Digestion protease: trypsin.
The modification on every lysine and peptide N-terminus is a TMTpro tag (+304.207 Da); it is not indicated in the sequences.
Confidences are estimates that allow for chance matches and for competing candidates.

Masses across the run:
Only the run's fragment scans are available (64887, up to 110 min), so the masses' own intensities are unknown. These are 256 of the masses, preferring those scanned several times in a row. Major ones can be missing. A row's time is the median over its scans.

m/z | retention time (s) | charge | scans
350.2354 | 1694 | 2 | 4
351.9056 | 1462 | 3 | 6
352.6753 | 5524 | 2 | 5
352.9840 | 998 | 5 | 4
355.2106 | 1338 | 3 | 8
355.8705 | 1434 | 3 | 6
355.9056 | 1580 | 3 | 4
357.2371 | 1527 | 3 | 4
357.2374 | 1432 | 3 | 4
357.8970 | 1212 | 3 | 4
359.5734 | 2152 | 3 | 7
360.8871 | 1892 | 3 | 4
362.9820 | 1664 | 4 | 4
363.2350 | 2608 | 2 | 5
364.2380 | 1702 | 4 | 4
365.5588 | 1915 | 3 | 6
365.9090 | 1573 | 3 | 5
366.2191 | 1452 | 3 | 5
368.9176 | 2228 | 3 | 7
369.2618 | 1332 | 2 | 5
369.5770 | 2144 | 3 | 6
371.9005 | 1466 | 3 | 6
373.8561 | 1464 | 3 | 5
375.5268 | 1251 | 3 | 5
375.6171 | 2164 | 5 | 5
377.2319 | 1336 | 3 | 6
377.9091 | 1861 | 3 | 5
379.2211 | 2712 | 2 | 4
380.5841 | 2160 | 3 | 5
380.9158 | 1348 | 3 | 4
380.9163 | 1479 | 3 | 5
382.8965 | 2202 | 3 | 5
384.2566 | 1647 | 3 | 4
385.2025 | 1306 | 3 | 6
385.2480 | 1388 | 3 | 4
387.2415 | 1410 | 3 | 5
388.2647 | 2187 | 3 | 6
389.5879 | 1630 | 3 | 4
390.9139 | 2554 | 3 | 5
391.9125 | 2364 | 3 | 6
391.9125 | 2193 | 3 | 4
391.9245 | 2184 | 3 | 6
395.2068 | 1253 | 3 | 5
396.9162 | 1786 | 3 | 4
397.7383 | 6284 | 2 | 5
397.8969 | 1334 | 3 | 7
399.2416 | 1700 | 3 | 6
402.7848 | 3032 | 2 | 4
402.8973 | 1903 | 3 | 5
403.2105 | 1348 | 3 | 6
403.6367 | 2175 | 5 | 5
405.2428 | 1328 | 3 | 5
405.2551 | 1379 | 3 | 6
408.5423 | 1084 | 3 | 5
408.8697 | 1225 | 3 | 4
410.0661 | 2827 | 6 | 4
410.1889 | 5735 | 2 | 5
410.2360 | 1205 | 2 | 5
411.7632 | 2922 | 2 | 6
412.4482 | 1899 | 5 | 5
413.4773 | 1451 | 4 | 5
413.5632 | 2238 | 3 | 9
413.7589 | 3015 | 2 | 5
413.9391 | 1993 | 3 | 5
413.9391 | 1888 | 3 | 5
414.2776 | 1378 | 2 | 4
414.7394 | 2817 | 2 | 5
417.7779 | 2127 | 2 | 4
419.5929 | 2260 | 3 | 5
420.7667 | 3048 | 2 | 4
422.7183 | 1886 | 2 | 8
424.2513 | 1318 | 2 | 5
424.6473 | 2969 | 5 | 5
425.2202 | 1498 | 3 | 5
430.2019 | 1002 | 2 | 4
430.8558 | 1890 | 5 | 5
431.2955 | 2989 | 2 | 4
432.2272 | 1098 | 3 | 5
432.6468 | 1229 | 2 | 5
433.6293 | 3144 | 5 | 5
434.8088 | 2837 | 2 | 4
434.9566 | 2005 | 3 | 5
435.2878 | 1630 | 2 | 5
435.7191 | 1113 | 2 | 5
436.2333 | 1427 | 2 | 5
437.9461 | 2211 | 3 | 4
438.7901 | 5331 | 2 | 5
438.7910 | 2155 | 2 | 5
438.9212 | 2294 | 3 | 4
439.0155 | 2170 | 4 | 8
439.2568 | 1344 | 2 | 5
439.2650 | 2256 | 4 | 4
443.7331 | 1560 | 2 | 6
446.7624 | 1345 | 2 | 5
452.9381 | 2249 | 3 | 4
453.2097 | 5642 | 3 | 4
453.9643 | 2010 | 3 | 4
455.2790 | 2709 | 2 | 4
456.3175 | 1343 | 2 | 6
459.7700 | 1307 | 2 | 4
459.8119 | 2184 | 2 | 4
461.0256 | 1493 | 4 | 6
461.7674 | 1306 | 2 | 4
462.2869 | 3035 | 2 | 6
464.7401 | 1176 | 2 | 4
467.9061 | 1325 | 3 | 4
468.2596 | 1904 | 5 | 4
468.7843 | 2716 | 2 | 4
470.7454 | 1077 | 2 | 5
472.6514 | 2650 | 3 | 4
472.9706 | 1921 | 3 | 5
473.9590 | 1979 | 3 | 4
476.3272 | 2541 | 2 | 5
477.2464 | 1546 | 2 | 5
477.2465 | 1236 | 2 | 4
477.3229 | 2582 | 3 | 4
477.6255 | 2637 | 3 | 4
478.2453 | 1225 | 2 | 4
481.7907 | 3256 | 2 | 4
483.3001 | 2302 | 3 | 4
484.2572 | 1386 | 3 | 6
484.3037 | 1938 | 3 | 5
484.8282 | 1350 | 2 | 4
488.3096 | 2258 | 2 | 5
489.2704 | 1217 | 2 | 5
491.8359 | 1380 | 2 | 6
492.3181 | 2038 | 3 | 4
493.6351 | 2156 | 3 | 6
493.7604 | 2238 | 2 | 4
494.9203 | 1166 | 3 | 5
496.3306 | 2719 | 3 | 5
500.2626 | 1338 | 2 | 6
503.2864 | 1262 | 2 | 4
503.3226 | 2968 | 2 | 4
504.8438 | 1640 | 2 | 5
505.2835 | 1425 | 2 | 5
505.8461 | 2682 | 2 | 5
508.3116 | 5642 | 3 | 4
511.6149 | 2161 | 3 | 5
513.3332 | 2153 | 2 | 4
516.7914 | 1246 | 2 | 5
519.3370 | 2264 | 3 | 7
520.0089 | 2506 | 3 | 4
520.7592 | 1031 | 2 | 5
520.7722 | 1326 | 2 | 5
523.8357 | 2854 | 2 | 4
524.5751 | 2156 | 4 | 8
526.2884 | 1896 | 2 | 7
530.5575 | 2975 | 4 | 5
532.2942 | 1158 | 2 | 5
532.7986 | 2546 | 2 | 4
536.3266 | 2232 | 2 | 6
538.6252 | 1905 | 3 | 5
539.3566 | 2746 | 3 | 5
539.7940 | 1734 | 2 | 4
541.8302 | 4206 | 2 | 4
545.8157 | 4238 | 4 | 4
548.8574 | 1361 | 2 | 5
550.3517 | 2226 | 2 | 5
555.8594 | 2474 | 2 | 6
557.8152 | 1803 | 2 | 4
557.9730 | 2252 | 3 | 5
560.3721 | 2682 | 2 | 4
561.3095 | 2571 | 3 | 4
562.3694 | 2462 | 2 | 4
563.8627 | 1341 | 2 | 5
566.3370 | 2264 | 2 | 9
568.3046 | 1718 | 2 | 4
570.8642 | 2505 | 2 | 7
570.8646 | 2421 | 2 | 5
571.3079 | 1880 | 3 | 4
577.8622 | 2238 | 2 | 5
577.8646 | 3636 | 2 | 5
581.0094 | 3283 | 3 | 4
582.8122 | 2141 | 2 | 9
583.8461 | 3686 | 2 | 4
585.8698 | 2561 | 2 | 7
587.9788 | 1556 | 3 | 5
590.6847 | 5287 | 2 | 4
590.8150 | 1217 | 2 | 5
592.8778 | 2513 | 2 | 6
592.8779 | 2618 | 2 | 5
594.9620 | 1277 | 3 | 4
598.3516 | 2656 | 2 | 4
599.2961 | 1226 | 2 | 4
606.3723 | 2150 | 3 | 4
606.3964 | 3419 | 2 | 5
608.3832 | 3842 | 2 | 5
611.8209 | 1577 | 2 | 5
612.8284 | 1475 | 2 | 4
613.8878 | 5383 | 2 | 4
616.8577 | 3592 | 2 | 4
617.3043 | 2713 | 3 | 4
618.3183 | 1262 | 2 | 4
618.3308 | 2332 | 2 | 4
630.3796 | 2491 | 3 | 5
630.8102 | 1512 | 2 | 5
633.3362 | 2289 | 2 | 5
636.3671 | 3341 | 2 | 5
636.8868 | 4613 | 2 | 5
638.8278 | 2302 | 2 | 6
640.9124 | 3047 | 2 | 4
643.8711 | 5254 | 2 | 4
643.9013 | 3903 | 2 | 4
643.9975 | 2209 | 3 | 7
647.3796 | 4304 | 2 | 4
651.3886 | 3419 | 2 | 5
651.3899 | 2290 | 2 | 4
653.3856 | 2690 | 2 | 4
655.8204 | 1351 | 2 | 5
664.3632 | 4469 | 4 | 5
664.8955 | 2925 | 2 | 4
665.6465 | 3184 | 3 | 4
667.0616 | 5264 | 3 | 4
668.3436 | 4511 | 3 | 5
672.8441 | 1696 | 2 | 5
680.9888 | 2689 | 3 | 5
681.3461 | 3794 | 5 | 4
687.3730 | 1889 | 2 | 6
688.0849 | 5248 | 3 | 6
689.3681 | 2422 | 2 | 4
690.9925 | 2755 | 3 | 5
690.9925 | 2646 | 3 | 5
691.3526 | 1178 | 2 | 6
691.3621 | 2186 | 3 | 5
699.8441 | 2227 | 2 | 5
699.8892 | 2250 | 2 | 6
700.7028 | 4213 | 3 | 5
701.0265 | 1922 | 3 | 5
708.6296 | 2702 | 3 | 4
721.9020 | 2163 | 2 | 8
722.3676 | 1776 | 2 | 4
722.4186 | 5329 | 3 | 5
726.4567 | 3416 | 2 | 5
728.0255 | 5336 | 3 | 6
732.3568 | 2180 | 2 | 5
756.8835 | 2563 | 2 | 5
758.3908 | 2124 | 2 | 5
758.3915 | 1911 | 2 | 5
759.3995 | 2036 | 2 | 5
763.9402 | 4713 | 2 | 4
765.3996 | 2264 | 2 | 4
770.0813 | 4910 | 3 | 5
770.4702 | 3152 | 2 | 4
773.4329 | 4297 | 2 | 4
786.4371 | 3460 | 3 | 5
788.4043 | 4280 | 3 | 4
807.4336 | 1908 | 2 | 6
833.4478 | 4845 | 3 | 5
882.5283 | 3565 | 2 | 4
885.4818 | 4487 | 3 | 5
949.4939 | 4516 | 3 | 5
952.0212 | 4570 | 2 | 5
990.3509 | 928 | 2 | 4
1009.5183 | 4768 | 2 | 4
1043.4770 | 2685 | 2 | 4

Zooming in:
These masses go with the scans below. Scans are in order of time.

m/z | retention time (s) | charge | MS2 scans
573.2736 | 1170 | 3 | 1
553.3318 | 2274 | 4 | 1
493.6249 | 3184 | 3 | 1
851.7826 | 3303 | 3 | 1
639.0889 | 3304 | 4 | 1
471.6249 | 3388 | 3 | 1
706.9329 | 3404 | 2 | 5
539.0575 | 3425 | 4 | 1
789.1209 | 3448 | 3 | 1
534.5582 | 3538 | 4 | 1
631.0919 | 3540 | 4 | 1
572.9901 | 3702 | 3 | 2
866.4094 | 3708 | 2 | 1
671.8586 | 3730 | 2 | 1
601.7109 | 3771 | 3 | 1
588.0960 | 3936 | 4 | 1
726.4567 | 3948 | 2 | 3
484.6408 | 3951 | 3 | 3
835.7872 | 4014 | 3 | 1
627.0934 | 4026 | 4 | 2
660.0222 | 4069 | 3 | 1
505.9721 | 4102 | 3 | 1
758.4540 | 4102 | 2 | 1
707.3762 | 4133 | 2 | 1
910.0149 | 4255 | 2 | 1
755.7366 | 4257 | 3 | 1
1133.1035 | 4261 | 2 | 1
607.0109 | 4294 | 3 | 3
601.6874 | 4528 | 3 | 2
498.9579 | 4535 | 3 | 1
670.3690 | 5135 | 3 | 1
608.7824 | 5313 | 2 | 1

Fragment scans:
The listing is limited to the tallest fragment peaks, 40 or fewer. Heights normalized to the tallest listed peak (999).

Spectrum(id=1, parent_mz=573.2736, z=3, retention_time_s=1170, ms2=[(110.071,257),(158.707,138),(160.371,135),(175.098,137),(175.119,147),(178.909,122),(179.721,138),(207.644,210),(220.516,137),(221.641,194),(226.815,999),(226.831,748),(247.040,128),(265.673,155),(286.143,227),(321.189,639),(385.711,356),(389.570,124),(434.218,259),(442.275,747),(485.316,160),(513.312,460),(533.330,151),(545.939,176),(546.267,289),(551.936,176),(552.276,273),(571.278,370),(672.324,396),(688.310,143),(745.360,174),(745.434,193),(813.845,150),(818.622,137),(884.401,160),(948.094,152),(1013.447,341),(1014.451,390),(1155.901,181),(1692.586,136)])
Annotation: {"175.119": "y_1", "434.218": "y_3", "571.278": "y_4", "286.143": "y_4++", "672.324": "y_5", "442.275": "b_1", "221.641": "b_1++", "513.312": "b_2", "321.189": "b_3++", "385.711": "b_4++", "884.401": "y_7-CH4SO", "1013.447": "y_8-CH4SO", "485.316": "a_2", "110.071": "immonium H", "1014.451": "y_8-CH4SO isotope"}
Top hit: HAQEEM[+15.9949]THMQR
Posterior probability: 99%

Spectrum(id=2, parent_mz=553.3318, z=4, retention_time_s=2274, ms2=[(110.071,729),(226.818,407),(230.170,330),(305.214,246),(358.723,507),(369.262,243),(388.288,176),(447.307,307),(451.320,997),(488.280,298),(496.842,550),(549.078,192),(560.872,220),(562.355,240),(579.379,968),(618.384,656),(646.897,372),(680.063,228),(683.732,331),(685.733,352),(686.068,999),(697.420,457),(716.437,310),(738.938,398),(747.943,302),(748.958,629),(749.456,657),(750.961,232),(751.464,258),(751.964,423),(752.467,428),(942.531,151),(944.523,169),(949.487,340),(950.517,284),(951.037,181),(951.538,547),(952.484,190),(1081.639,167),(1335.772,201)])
Annotation: {"451.320": "y_1", "579.379": "y_2", "716.437": "y_3", "358.723": "y_3++", "488.280": "y_6++", "369.262": "b_1++", "447.307": "b_3++", "496.842": "b_4++", "560.872": "b_5++", "618.384": "b_6++", "646.897": "b_7++", "697.420": "b_8++", "747.943": "b_9++", "562.355": "y_2-NH3", "738.938": "b_9-H2O++", "549.078": "precursor-NH3++++", "110.071": "immonium H", "305.214": "intact tag"}
Top hit: KVGVQN[+0.9840]GTTHQK
Posterior probability: 99%

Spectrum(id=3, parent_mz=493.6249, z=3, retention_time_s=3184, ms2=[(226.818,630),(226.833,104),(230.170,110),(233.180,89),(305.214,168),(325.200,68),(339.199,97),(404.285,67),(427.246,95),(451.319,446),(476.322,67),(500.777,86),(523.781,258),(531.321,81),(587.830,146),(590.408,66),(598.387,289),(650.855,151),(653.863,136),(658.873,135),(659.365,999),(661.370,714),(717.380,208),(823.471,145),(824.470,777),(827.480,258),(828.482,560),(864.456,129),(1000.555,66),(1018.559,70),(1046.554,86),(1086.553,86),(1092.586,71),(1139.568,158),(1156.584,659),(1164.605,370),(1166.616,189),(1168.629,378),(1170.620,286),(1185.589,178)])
Annotation: {"451.319": "y_1", "598.387": "y_2", "1018.559": "y_6", "339.199": "b_3++", "1000.555": "y_6-H2O", "500.777": "y_6-H2O++", "531.321": "b_2-NH3", "717.380": "b_4-NH3", "864.456": "b_5-NH3", "305.214": "intact tag"}
Top hit: RSEGFFK
Posterior probability: 95%

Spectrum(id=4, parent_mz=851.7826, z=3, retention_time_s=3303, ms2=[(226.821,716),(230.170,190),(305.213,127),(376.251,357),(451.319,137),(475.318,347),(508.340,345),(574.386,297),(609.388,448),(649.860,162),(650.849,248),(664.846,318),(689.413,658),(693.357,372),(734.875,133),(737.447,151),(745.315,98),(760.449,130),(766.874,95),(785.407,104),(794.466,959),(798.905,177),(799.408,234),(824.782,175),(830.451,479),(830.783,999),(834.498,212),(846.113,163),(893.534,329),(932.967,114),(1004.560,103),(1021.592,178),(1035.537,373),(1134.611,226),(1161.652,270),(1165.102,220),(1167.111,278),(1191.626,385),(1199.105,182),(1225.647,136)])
Annotation: {"451.319": "y_1", "508.340": "y_2", "609.388": "y_3", "737.447": "y_4", "794.466": "y_5", "893.534": "y_6", "1021.592": "y_7", "1225.647": "y_9", "932.967": "y_15++", "376.251": "b_1", "475.318": "b_2", "574.386": "b_3", "689.413": "b_4", "760.449": "b_5", "1035.537": "b_7", "1134.611": "b_8", "1191.626": "b_9", "664.846": "b_10++", "693.357": "b_11++", "766.874": "b_12++", "1004.560": "y_7-NH3", "1161.652": "y_9-CH4SO", "830.451": "precursor-CH4SO+++", "846.113": "precursor-NH3+++", "305.213": "intact tag", "830.783": "precursor-CH4SO+++ isotope"}
Top hit: AVVDAGW[+31.9898]VGHGM[+15.9949]QVGQTGK
Posterior probability: 90%

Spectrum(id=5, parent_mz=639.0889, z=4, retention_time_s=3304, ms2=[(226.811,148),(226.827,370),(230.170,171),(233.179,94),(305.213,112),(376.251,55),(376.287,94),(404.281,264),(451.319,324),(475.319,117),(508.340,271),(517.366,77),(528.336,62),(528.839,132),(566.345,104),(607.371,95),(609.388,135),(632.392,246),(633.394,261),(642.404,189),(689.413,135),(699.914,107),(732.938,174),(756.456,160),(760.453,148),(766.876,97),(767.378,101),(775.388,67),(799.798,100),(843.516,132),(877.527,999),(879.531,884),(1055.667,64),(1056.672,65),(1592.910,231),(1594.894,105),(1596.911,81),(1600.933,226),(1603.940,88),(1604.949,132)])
Annotation: {"451.319": "y_1", "508.340": "y_2", "609.388": "y_3", "376.251": "b_1", "475.319": "b_2", "689.413": "b_4", "760.453": "b_5", "766.876": "b_12++", "305.213": "intact tag", "767.378": "b_12++ isotope"}
Top hit: AVVDAGW[+31.9898]VGHGM[+15.9949]QVGQTGK
Posterior probability: 35%

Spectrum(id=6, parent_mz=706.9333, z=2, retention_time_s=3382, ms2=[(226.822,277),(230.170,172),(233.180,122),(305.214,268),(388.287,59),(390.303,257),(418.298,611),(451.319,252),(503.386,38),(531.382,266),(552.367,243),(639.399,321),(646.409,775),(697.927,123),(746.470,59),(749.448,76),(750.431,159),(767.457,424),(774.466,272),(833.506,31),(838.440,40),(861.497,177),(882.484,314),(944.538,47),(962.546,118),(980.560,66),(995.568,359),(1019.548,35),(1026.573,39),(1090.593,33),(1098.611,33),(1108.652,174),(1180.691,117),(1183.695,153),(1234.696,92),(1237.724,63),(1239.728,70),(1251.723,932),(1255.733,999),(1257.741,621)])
Annotation: {"451.319": "y_1", "552.367": "y_2", "639.399": "y_3", "767.457": "y_4", "882.484": "y_5", "995.568": "y_6", "418.298": "b_1", "531.382": "b_2", "646.409": "b_3", "774.466": "b_4", "861.497": "b_5", "962.546": "b_6", "749.448": "y_4-H2O", "750.431": "y_4-NH3", "944.538": "b_6-H2O", "390.303": "a_1", "503.386": "a_2", "746.470": "a_4", "833.506": "a_5", "697.927": "precursor-H2O++", "305.214": "intact tag"}
Top hit: LLDQSTK
Posterior probability: 99%

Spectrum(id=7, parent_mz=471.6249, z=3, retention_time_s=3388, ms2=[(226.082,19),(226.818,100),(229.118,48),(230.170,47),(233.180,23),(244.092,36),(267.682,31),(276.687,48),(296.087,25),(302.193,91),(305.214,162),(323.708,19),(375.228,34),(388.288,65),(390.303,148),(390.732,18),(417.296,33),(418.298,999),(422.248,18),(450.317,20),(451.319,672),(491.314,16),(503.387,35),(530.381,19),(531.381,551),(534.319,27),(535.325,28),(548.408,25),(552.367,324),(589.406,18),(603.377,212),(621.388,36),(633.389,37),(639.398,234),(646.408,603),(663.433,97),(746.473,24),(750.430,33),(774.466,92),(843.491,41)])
The same neutral mass as scan 6, in a different charge state and at about the same time. The peaks in common include scan 6's b_1, b_2, b_3, b_4, y_1, y_2 and y_3.
Annotation: {"451.319": "y_1", "552.367": "y_2", "276.687": "y_2++", "639.398": "y_3", "418.298": "b_1", "531.381": "b_2", "646.408": "b_3", "774.466": "b_4", "267.682": "y_2-H2O++", "621.388": "y_3-H2O", "750.430": "y_4-NH3", "375.228": "y_4-H2O++", "843.491": "b_5-H2O", "390.303": "a_1", "503.387": "a_2", "746.473": "a_4", "229.118": "LD internal", "244.092": "DQ internal", "305.214": "intact tag"}
Top hit: LLDQSTK
Posterior probability: 98%

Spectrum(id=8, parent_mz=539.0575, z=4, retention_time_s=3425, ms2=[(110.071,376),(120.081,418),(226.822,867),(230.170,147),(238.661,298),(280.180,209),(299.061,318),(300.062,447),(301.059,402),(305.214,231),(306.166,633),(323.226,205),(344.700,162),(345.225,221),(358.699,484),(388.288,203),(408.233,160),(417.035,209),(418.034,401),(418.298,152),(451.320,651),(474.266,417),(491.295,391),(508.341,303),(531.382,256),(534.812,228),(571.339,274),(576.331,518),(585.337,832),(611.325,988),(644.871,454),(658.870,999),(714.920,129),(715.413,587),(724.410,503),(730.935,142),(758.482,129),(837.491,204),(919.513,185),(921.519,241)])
Annotation: {"345.225": "y_3", "474.266": "y_4", "611.325": "y_5", "306.166": "y_5++", "724.410": "y_6", "837.491": "y_7", "491.295": "b_3++", "534.812": "b_4++", "585.337": "b_5++", "658.870": "b_6++", "715.413": "b_7++", "576.331": "b_5-H2O++", "110.071": "immonium H", "120.081": "immonium F", "305.214": "intact tag"}
Top hit: EKDSTFIIHEAVR
Posterior probability: 90%

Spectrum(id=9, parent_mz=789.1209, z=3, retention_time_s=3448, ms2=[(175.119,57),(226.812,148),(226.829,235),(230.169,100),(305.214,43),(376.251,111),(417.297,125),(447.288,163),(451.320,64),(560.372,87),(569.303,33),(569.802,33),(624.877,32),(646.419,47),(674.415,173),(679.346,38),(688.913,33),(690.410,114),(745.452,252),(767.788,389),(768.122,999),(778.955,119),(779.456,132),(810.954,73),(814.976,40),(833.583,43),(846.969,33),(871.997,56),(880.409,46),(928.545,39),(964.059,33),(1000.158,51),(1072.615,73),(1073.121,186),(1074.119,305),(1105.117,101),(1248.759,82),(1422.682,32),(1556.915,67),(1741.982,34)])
Annotation: {"175.119": "y_1", "833.583": "y_4", "417.297": "y_4++", "1248.759": "y_9", "624.877": "y_9++", "688.913": "y_10++", "810.954": "y_12++", "376.251": "b_1", "447.288": "b_2", "560.372": "b_3", "674.415": "b_4", "745.452": "b_5", "1556.915": "y_12-CH4SO", "778.955": "y_12-CH4SO++", "1741.982": "y_14-CH4SO", "646.419": "a_4", "767.788": "precursor-CH4SO+++", "305.214": "intact tag", "768.122": "precursor-CH4SO+++ isotope", "779.456": "y_12-CH4SO++ isotope"}
Top hit: AAINAPM[+15.9949]QGTAADIIKR
Posterior probability: 99%

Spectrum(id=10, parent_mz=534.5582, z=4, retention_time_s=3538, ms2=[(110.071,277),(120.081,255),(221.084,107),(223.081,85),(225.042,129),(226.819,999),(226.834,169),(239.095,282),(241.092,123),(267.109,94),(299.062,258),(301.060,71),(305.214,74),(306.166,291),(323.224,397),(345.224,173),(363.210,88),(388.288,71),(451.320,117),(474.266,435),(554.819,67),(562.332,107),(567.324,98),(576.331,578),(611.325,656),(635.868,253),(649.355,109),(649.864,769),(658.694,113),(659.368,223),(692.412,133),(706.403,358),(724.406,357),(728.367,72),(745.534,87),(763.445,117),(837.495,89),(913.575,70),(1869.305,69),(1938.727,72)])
Annotation: {"345.224": "y_3", "474.266": "y_4", "611.325": "y_5", "306.166": "y_5++", "724.406": "y_6", "837.495": "y_7", "576.331": "b_5++", "649.864": "b_6++", "706.403": "b_7++", "567.324": "b_5-H2O++", "267.109": "HE internal", "110.071": "immonium H", "120.081": "immonium F", "305.214": "intact tag"}
Top hit: EKD[-18.0106]STFIIHEAVR
Posterior probability: 35%
Alternatives: EKDST[-18.0106]FIIHEAVR [25%]; EKDS[-18.0106]TFIIHEAVR [20%]; E[-18.0106]KDSTFIIHEAVR [15%]

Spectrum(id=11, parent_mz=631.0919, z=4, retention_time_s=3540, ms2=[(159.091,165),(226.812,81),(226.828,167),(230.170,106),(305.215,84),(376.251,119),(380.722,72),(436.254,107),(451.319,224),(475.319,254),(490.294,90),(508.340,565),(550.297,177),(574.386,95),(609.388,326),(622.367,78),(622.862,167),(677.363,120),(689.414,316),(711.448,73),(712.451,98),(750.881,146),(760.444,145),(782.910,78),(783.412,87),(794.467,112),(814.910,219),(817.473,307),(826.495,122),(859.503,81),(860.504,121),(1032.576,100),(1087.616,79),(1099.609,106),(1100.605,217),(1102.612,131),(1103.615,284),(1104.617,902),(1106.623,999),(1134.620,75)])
Against scan 4, the neutral mass is about 31.99 Da lighter. Shared peaks include that scan's b_2, b_3, b_4, b_5, y_1, y_2, y_3 and y_5. Moved by the same mass, divided by the ion's charge: that scan's b_8 to 1102.612, b_11++ to 677.363, b_12++ to 750.881.
Annotation: {"451.319": "y_1", "508.340": "y_2", "609.388": "y_3", "794.467": "y_5", "376.251": "b_1", "475.319": "b_2", "574.386": "b_3", "689.414": "b_4", "760.444": "b_5", "817.473": "b_6", "1102.612": "b_8", "677.363": "b_11++", "750.881": "b_12++", "814.910": "b_13++", "159.091": "immonium W", "305.215": "intact tag"}
Top hit: AVVDAGWVGHGM[+15.9949]QVGQTGK
Posterior probability: 99%

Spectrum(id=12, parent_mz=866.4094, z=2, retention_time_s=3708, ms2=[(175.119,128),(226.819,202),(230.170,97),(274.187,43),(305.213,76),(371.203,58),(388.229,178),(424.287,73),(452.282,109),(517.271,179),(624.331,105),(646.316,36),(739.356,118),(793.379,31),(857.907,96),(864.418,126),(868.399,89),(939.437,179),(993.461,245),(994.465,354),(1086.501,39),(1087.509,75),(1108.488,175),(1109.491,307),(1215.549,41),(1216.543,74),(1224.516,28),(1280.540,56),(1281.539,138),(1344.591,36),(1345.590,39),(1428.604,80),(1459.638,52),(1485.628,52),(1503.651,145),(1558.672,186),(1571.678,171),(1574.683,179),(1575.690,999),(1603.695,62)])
Annotation: {"175.119": "y_1", "274.187": "y_2", "388.229": "y_3", "517.271": "y_4", "646.316": "y_5", "793.379": "y_6", "864.418": "y_7", "993.461": "y_8", "1108.488": "y_9", "1280.540": "y_11", "452.282": "b_1", "624.331": "b_3", "739.356": "b_4", "868.399": "b_5", "939.437": "b_6", "1086.501": "b_7", "1215.549": "b_8", "1344.591": "b_9", "371.203": "y_3-NH3", "424.287": "a_1", "305.213": "intact tag", "1345.590": "b_9 isotope"}
Top hit: FGDDEAFEENVR
Posterior probability: 99%

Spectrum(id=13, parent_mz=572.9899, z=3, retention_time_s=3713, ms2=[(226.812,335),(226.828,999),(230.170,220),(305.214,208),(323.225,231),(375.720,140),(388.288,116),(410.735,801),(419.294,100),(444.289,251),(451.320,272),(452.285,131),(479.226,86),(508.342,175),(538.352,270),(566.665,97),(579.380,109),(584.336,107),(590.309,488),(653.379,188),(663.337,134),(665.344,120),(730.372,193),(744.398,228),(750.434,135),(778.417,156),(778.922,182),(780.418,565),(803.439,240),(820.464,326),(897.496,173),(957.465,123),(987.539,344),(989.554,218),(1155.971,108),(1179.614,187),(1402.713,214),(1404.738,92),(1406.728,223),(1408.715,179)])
Annotation: {"451.320": "y_1", "538.352": "y_2", "653.379": "y_3", "750.434": "y_4", "375.720": "y_4++", "897.496": "y_5", "820.464": "b_4", "410.735": "b_4++", "1179.614": "b_7", "590.309": "b_7++", "803.439": "b_4-NH3", "305.214": "intact tag"}
Top hit: RPFDFPDSK
Posterior probability: 99%

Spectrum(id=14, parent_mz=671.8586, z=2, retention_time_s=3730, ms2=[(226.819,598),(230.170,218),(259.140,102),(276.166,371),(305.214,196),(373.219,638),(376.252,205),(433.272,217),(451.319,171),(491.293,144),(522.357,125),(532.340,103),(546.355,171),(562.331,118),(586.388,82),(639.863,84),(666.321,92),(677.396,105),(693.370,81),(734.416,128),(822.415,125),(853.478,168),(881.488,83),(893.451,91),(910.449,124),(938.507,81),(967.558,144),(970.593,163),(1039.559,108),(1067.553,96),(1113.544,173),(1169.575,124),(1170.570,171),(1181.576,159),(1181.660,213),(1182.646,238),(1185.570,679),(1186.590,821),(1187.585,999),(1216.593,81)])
Annotation: {"276.166": "y_2", "666.321": "y_6", "910.449": "y_8", "433.272": "b_1", "546.355": "b_2", "677.396": "b_3", "734.416": "b_4", "881.488": "b_5", "938.507": "b_6", "1067.553": "b_7", "259.140": "y_2-NH3", "1039.559": "a_7", "305.214": "intact tag"}
Top hit: QLMGFGETR
Posterior probability: 99%

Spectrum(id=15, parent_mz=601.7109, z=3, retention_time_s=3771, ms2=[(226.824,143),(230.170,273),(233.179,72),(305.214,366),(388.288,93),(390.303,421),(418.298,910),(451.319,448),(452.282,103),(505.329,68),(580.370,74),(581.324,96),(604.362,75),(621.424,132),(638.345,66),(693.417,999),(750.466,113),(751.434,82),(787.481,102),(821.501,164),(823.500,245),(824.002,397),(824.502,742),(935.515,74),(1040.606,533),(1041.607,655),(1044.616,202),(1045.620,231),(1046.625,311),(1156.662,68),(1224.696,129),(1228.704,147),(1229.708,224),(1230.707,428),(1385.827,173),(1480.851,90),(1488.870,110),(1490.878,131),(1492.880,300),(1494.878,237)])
Annotation: {"451.319": "y_1", "580.370": "y_4++", "1385.827": "y_6", "693.417": "y_6++", "418.298": "b_1", "390.303": "a_1", "935.515": "PEEFK internal", "305.214": "intact tag"}
Top hit: IPEEFKK
Posterior probability: 85%

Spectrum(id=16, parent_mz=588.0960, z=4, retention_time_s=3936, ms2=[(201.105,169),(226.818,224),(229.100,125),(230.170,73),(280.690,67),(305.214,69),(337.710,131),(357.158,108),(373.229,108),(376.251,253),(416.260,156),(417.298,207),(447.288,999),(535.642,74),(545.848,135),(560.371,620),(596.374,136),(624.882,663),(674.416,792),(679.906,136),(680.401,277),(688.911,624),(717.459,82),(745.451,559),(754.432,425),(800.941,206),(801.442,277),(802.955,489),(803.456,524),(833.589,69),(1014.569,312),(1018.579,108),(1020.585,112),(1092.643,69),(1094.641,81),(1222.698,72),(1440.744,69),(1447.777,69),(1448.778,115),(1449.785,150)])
Compared with scan 9, this peptide measures about 15.99 Da lighter. The peaks in common include scan 9's b_2, b_3, b_4, b_5, y_4, y_4++, y_9++ and y_10++. Shifted by that mass, divided by the ion's charge: that scan's y_12++ to 802.955.
Annotation: {"833.589": "y_4", "417.298": "y_4++", "545.848": "y_7++", "596.374": "y_8++", "624.882": "y_9++", "688.911": "y_10++", "754.432": "y_11++", "802.955": "y_12++", "535.642": "y_12+++", "376.251": "b_1", "447.288": "b_2", "560.371": "b_3", "674.416": "b_4", "745.451": "b_5", "679.906": "y_10-H2O++", "680.401": "y_10-NH3++", "717.459": "a_5", "201.105": "PM-CO internal", "229.100": "PM internal", "357.158": "PMQ internal", "305.214": "intact tag", "803.456": "y_12++ isotope"}
Top hit: AAINAPMQGTAADIIKR
Posterior probability: 99%

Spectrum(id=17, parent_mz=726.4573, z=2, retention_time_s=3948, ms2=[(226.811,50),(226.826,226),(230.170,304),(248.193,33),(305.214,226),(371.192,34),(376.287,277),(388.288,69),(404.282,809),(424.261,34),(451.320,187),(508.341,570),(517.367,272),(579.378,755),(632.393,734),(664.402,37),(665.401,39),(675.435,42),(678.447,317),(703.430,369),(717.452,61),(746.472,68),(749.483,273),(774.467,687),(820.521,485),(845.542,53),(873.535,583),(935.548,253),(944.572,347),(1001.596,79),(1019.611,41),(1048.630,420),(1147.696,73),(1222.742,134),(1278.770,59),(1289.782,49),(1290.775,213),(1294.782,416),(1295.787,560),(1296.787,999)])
Annotation: {"451.320": "y_1", "508.341": "y_2", "579.378": "y_3", "678.447": "y_4", "749.483": "y_5", "820.521": "y_6", "935.548": "y_7", "1048.630": "y_8", "404.282": "b_1", "517.367": "b_2", "632.393": "b_3", "703.430": "b_4", "774.467": "b_5", "873.535": "b_6", "944.572": "b_7", "1001.596": "b_8", "376.287": "a_1", "675.435": "a_4", "746.472": "a_5", "845.542": "a_6", "717.452": "precursor-H2O++", "371.192": "LDAA internal", "305.214": "intact tag"}
Top hit: VLDAAVAGK
Posterior probability: 99%

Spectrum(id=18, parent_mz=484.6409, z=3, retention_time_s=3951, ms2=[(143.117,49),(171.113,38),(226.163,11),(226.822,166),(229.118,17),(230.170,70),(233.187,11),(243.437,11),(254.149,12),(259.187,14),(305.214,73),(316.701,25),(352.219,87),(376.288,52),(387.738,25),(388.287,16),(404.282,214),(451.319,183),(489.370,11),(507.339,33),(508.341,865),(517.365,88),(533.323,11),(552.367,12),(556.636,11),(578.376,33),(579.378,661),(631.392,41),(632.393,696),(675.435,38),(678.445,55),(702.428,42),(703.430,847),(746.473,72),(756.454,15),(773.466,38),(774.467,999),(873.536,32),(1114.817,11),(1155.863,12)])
The same neutral mass as scan 17, at another charge and at about the same time. Recurring here: that scan's b_3, b_4, b_5, b_6, y_1, y_2, y_3 and y_4.
Annotation: {"451.319": "y_1", "226.163": "y_1++", "508.341": "y_2", "579.378": "y_3", "678.445": "y_4", "404.282": "b_1", "517.365": "b_2", "632.393": "b_3", "703.430": "b_4", "774.467": "b_5", "873.536": "b_6", "756.454": "b_5-H2O", "376.288": "a_1", "489.370": "a_2", "675.435": "a_4", "746.473": "a_5", "143.117": "AV-CO internal", "171.113": "AV internal", "229.118": "LD internal", "305.214": "intact tag"}
Top hit: VLDAAVAGK
Posterior probability: 99%

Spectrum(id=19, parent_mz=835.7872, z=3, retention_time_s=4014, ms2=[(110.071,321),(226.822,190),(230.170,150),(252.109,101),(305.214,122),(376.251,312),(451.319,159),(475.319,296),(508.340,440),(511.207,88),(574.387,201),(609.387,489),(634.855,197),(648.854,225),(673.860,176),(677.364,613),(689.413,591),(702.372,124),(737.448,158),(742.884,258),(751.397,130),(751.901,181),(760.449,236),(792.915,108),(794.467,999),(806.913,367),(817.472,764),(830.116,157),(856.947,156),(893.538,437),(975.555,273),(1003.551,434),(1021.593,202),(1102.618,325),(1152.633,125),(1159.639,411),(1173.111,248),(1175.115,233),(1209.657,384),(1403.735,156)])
Relative to scan 11, the neutral mass is about 16.00 Da lighter. Recurring here: that scan's b_5, b_6, b_8, b_11++, y_1, y_2, y_3 and y_5. Shifted by that mass, divided by the ion's charge: that scan's b_12++ to 742.884, b_13++ to 806.913.
Annotation: {"451.319": "y_1", "508.340": "y_2", "609.387": "y_3", "737.448": "y_4", "794.467": "y_5", "893.538": "y_6", "1021.593": "y_7", "1152.633": "y_8", "1209.657": "y_9", "673.860": "y_10++", "1403.735": "y_11", "702.372": "y_11++", "751.901": "y_12++", "376.251": "b_1", "475.319": "b_2", "574.387": "b_3", "689.413": "b_4", "760.449": "b_5", "817.472": "b_6", "1003.551": "b_7", "1102.618": "b_8", "1159.639": "b_9", "648.854": "b_10++", "677.364": "b_11++", "742.884": "b_12++", "806.913": "b_13++", "975.555": "a_7", "830.116": "precursor-NH3+++", "252.109": "GHG internal", "110.071": "immonium H", "305.214": "intact tag"}
Top hit: AVVDAGWVGHGMQVGQTGK
Posterior probability: 99%

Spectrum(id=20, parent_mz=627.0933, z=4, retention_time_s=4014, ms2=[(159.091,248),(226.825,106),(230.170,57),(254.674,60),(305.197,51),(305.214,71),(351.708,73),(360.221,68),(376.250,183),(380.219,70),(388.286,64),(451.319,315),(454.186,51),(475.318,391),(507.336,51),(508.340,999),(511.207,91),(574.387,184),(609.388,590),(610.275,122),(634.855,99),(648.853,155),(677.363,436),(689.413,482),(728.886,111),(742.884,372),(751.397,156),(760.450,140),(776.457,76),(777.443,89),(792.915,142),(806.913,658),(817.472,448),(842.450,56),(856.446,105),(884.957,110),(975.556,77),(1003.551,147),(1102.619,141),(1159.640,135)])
Same neutral mass as scan 19, at another charge and at about the same time. Recurring here: that scan's b_9, b_10++, b_11++, b_12++, b_13++, y_1, y_2 and y_3.
Annotation: {"451.319": "y_1", "508.340": "y_2", "254.674": "y_2++", "609.388": "y_3", "305.197": "y_3++", "376.250": "b_1", "475.318": "b_2", "574.387": "b_3", "689.413": "b_4", "760.450": "b_5", "817.472": "b_6", "1003.551": "b_7", "1102.619": "b_8", "1159.640": "b_9", "648.853": "b_10++", "677.363": "b_11++", "742.884": "b_12++", "806.913": "b_13++", "856.446": "b_14++", "884.957": "b_15++", "360.221": "y_4-H2O++", "776.457": "y_5-H2O", "777.443": "y_5-NH3", "975.556": "a_7", "454.186": "HGMQ internal", "159.091": "immonium W", "305.214": "intact tag"}
Top hit: AVVDAGWVGHGMQVGQTGK
Posterior probability: 99%

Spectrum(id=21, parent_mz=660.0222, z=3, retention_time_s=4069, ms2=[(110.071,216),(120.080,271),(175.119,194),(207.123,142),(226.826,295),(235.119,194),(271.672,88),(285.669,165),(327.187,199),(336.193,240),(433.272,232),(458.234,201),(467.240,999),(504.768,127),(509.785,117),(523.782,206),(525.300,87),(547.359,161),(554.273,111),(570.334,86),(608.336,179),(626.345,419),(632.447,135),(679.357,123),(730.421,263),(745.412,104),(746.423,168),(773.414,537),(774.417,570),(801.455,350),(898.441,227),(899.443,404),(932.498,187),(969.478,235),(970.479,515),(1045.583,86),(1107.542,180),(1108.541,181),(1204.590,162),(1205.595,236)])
Annotation: {"175.119": "y_1", "730.421": "y_7", "801.455": "y_8", "932.498": "y_9", "1045.583": "y_10", "433.272": "b_1", "570.334": "b_2", "285.669": "b_2++", "336.193": "b_3++", "467.240": "b_5++", "523.782": "b_6++", "327.187": "b_3-H2O++", "458.234": "b_5-H2O++", "110.071": "immonium H", "120.080": "immonium F"}
Top hit: QHTFDLMAAGVTQVR
Posterior probability: 99%
Likely co-fragmented peptide: YGTFPHAGYGLGFER, charge 3, m/z 659.34; its peaks: b_2 525.300, b_3 626.345, b_4 773.414, y_8 898.441, y_9 969.478

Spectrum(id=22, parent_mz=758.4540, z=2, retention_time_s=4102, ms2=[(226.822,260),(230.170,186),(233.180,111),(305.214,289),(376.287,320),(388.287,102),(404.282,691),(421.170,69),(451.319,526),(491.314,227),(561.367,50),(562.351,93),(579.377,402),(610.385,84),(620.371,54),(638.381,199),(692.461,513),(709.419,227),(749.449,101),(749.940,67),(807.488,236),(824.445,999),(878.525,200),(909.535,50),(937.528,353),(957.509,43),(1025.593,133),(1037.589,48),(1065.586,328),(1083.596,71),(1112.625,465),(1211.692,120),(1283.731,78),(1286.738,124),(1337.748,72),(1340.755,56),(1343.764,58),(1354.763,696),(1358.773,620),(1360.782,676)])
Annotation: {"451.319": "y_1", "579.377": "y_2", "692.461": "y_3", "807.488": "y_4", "878.525": "y_5", "1025.593": "y_6", "1112.625": "y_7", "404.282": "b_1", "491.314": "b_2", "638.381": "b_3", "709.419": "b_4", "824.445": "b_5", "937.528": "b_6", "1065.586": "b_7", "561.367": "y_2-H2O", "562.351": "y_2-NH3", "620.371": "b_3-H2O", "376.287": "a_1", "610.385": "a_3", "909.535": "a_6", "1037.589": "a_7", "749.449": "precursor-H2O++", "749.940": "precursor-NH3++", "421.170": "SFAD internal", "305.214": "intact tag"}
Top hit: VSFADIQK
Posterior probability: 99%

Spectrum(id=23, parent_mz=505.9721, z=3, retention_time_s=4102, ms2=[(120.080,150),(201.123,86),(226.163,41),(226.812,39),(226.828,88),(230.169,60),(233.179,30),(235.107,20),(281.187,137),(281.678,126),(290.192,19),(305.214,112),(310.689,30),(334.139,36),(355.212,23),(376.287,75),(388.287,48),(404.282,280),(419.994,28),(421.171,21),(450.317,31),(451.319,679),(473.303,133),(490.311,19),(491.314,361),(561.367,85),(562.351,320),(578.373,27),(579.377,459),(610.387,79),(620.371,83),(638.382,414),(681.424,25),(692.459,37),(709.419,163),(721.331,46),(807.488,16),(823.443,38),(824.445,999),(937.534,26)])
Same neutral mass as scan 22, in a different charge state and at about the same time. Recurring here: that scan's b_3, b_4, b_5, b_6, y_1, y_2, y_3 and y_4.
Annotation: {"451.319": "y_1", "226.163": "y_1++", "579.377": "y_2", "290.192": "y_2++", "692.459": "y_3", "807.488": "y_4", "404.282": "b_1", "491.314": "b_2", "638.382": "b_3", "709.419": "b_4", "824.445": "b_5", "937.534": "b_6", "561.367": "y_2-H2O", "562.351": "y_2-NH3", "281.678": "y_2-NH3++", "473.303": "b_2-H2O", "620.371": "b_3-H2O", "376.287": "a_1", "610.387": "a_3", "681.424": "a_4", "235.107": "SF internal", "334.139": "FAD internal", "421.171": "SFAD internal", "120.080": "immonium F", "305.214": "intact tag"}
Top hit: VSFADIQK
Posterior probability: 99%

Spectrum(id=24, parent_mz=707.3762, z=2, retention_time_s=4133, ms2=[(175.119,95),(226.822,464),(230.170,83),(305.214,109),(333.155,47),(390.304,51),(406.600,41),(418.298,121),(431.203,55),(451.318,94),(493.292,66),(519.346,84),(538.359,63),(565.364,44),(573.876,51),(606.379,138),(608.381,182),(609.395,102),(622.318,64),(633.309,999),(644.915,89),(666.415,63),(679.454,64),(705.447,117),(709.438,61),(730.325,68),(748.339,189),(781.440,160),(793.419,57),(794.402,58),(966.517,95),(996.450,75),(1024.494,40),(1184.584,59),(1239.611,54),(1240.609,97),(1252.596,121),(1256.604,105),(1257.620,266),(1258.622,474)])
Annotation: {"175.119": "y_1", "633.309": "y_5", "748.339": "y_6", "996.450": "y_8", "418.298": "b_1", "519.346": "b_2", "666.415": "b_3", "781.440": "b_4", "966.517": "b_6", "431.203": "y_3-NH3", "730.325": "y_6-H2O", "390.304": "a_1", "305.214": "intact tag"}
Top hit: LTFN[+0.9840]GQWSR
Posterior probability: 99%

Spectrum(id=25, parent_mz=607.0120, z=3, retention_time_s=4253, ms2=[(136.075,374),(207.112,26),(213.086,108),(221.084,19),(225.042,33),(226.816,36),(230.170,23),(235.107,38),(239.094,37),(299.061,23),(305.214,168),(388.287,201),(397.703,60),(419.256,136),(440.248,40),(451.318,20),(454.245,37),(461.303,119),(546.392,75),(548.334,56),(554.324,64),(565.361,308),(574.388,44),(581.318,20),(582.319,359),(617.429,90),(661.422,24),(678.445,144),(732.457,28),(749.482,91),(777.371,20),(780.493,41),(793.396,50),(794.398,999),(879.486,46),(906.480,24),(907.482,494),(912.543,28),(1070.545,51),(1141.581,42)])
Annotation: {"565.361": "y_2", "678.445": "y_3", "749.482": "y_4", "912.543": "y_5", "419.256": "b_1", "582.319": "b_2", "794.398": "b_4", "907.482": "b_5", "1070.545": "b_6", "1141.581": "b_7", "548.334": "y_2-NH3", "661.422": "y_3-NH3", "732.457": "y_4-NH3", "777.371": "b_4-NH3", "554.324": "a_2", "879.486": "a_5", "207.112": "YA-CO internal", "213.086": "PD internal", "235.107": "YA internal", "546.392": "LK internal", "617.429": "ALK internal", "780.493": "YALK internal", "136.075": "immonium Y", "305.214": "intact tag"}
Top hit: NYPDIYALKN
Posterior probability: 99%

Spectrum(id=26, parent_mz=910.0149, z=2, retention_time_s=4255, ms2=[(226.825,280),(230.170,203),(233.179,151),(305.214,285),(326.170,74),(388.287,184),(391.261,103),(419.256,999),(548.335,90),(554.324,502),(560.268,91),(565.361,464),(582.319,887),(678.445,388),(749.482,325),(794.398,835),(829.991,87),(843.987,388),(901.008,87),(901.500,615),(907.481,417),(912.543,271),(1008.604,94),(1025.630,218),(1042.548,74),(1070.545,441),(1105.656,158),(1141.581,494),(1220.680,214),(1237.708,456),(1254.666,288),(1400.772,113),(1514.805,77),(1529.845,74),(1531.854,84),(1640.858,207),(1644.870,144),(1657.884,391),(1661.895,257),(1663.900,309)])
The same neutral mass as scan 25, in a different charge state and at about the same time. Shared peaks include that scan's b_4, b_5, b_6, b_7, y_2, y_3, y_4 and y_5.
Annotation: {"565.361": "y_2", "678.445": "y_3", "749.482": "y_4", "912.543": "y_5", "1025.630": "y_6", "1237.708": "y_8", "1400.772": "y_9", "419.256": "b_1", "582.319": "b_2", "794.398": "b_4", "907.481": "b_5", "1070.545": "b_6", "1141.581": "b_7", "1254.666": "b_8", "843.987": "b_9++", "548.335": "y_2-NH3", "1008.604": "y_6-NH3", "1220.680": "y_8-NH3", "391.261": "a_1", "554.324": "a_2", "1042.548": "a_6", "901.008": "precursor-H2O++", "901.500": "precursor-NH3++", "326.170": "PDI internal", "560.268": "PDIYA internal", "305.214": "intact tag"}
Top hit: NYPDIYALKN
Posterior probability: 99%

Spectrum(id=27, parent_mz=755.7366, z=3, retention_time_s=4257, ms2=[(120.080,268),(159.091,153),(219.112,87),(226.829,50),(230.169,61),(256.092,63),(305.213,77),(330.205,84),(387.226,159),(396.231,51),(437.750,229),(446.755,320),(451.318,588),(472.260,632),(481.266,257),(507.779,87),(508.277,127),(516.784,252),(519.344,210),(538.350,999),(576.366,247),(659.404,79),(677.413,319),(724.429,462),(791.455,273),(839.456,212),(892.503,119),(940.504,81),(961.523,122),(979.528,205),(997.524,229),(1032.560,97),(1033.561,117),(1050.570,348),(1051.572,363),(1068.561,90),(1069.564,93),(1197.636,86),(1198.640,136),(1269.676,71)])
Annotation: {"451.318": "y_1", "538.350": "y_2", "724.429": "y_3", "839.456": "y_4", "940.504": "y_5", "997.524": "y_6", "1068.561": "y_7", "519.344": "b_2", "576.366": "b_3", "677.413": "b_4", "791.455": "b_5", "892.503": "b_6", "979.528": "b_7", "1050.570": "b_8", "1197.636": "b_9", "659.404": "b_4-H2O", "961.523": "b_7-H2O", "1032.560": "b_8-H2O", "219.112": "AF internal", "120.080": "immonium F", "159.091": "immonium W", "305.213": "intact tag", "1033.561": "b_8-H2O isotope", "1051.572": "b_8 isotope", "1069.564": "y_7 isotope"}
Top hit: TLGTNTSAFAGTDWSK
Posterior probability: 99%

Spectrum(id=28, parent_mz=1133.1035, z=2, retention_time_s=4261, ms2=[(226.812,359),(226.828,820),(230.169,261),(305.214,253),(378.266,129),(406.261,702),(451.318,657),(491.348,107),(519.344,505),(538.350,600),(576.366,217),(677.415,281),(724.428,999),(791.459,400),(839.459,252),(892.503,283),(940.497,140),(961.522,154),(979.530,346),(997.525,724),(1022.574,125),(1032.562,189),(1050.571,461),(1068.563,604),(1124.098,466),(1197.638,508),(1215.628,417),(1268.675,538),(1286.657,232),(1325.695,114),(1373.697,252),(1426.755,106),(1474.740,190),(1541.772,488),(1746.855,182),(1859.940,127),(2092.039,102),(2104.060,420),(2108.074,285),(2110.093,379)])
The same neutral mass as scan 27, in a different charge state and at about the same time. Shared peaks include that scan's b_9, y_1, y_2, y_3, y_4, y_5, y_6 and y_7.
Annotation: {"451.318": "y_1", "538.350": "y_2", "724.428": "y_3", "839.459": "y_4", "940.497": "y_5", "997.525": "y_6", "1068.563": "y_7", "1215.628": "y_8", "1286.657": "y_9", "1373.697": "y_10", "1474.740": "y_11", "1746.855": "y_14", "1859.940": "y_15", "406.261": "b_1", "519.344": "b_2", "576.366": "b_3", "677.415": "b_4", "791.459": "b_5", "892.503": "b_6", "979.530": "b_7", "1050.571": "b_8", "1197.638": "b_9", "1268.675": "b_10", "1325.695": "b_11", "1426.755": "b_12", "1541.772": "b_13", "961.522": "b_7-H2O", "1032.562": "b_8-H2O", "378.266": "a_1", "491.348": "a_2", "1022.574": "a_8", "1124.098": "precursor-H2O++", "305.214": "intact tag"}
Top hit: TLGTNTSAFAGTDWSK
Posterior probability: 99%

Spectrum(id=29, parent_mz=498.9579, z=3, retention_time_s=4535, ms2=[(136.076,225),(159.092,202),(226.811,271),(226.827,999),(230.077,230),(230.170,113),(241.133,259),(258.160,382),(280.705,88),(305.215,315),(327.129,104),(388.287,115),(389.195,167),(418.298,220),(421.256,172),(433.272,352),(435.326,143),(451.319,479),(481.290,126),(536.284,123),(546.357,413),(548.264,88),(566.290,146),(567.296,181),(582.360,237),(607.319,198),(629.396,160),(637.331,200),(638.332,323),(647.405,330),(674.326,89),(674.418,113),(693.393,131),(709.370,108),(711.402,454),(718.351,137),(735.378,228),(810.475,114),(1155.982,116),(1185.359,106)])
Annotation: {"421.256": "y_3", "536.284": "y_4", "607.319": "y_5", "735.378": "y_6", "418.298": "b_1", "546.357": "b_2", "647.405": "b_3", "718.351": "y_6-NH3", "629.396": "b_3-H2O", "305.215": "intact tag"}
Top hit: LQTLQADFVR
Posterior probability: 99%

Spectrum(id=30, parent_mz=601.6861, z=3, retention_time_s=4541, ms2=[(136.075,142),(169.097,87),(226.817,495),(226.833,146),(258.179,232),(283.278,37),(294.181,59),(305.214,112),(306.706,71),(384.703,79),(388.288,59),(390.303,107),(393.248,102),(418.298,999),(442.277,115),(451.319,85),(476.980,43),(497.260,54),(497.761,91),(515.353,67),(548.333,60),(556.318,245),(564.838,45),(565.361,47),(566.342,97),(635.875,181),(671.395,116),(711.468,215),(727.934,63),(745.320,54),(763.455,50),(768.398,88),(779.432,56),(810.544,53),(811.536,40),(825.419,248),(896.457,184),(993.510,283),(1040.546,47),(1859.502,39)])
Annotation: {"442.277": "y_4", "556.318": "y_5", "768.398": "y_7", "384.703": "y_7++", "825.419": "y_8", "896.457": "y_9", "993.510": "y_10", "497.260": "y_10++", "418.298": "b_1", "515.353": "b_2", "711.468": "b_4", "810.544": "b_5", "390.303": "a_1", "169.097": "PA internal", "294.181": "PPV internal", "393.248": "PPVV internal", "305.214": "intact tag"}
Top hit: LPPVVPAGPN[+0.9840]NPLGR
Posterior probability: 98%

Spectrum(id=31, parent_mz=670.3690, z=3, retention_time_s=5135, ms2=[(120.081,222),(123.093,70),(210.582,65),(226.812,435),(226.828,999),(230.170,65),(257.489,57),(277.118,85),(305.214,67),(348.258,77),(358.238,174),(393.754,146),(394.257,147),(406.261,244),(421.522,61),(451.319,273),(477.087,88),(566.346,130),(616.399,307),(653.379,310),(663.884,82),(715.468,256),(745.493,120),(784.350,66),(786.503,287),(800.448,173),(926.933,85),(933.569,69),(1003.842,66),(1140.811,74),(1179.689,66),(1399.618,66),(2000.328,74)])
Annotation: {"451.319": "y_1", "566.346": "y_2", "653.379": "y_3", "800.448": "y_4", "406.261": "b_1", "616.399": "b_3", "715.468": "b_4", "786.503": "b_5", "933.569": "b_6", "277.118": "FE internal", "120.081": "immonium F", "305.214": "intact tag"}
Top hit: TPLVAFEM[+15.9949]FSDK
Posterior probability: 99%

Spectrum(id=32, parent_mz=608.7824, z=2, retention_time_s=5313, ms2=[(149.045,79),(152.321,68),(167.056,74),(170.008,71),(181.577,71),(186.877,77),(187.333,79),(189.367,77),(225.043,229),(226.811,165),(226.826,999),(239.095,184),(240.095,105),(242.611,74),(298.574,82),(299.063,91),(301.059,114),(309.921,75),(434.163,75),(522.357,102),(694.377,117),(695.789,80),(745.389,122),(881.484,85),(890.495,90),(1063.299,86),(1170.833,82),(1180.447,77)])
Annotation: no assignments
Top hit: unidentified

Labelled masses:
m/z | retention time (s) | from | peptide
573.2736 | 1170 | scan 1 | HAQEEM[+15.9949]THMQR
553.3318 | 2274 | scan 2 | KVGVQN[+0.9840]GTTHQK
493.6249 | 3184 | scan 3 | RSEGFFK
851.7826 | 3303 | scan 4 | AVVDAGW[+31.9898]VGHGM[+15.9949]QVGQTGK
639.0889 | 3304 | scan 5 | AVVDAGW[+31.9898]VGHGM[+15.9949]QVGQTGK (only a guess)
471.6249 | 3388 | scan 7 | LLDQSTK
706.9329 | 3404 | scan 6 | LLDQSTK
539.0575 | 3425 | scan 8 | EKDSTFIIHEAVR
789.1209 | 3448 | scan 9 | AAINAPM[+15.9949]QGTAADIIKR
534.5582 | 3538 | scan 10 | EKD[-18.0106]STFIIHEAVR (site uncertain)
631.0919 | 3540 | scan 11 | AVVDAGWVGHGM[+15.9949]QVGQTGK
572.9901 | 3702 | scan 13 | RPFDFPDSK
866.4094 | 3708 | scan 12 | FGDDEAFEENVR
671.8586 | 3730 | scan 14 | QLMGFGETR
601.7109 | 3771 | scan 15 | IPEEFKK
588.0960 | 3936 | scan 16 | AAINAPMQGTAADIIKR
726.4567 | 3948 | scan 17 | VLDAAVAGK
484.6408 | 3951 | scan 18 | VLDAAVAGK
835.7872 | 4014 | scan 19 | AVVDAGWVGHGMQVGQTGK
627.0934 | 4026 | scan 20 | AVVDAGWVGHGMQVGQTGK
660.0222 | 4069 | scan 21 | QHTFDLMAAGVTQVR
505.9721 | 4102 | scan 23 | VSFADIQK
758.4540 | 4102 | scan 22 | VSFADIQK
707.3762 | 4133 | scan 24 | LTFN[+0.9840]GQWSR
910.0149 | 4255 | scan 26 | NYPDIYALKN
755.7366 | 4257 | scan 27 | TLGTNTSAFAGTDWSK
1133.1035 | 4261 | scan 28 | TLGTNTSAFAGTDWSK
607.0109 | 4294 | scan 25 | NYPDIYALKN
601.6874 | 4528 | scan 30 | LPPVVPAGPN[+0.9840]NPLGR
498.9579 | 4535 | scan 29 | LQTLQADFVR
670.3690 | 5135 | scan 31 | TPLVAFEM[+15.9949]FSDK
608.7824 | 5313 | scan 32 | no label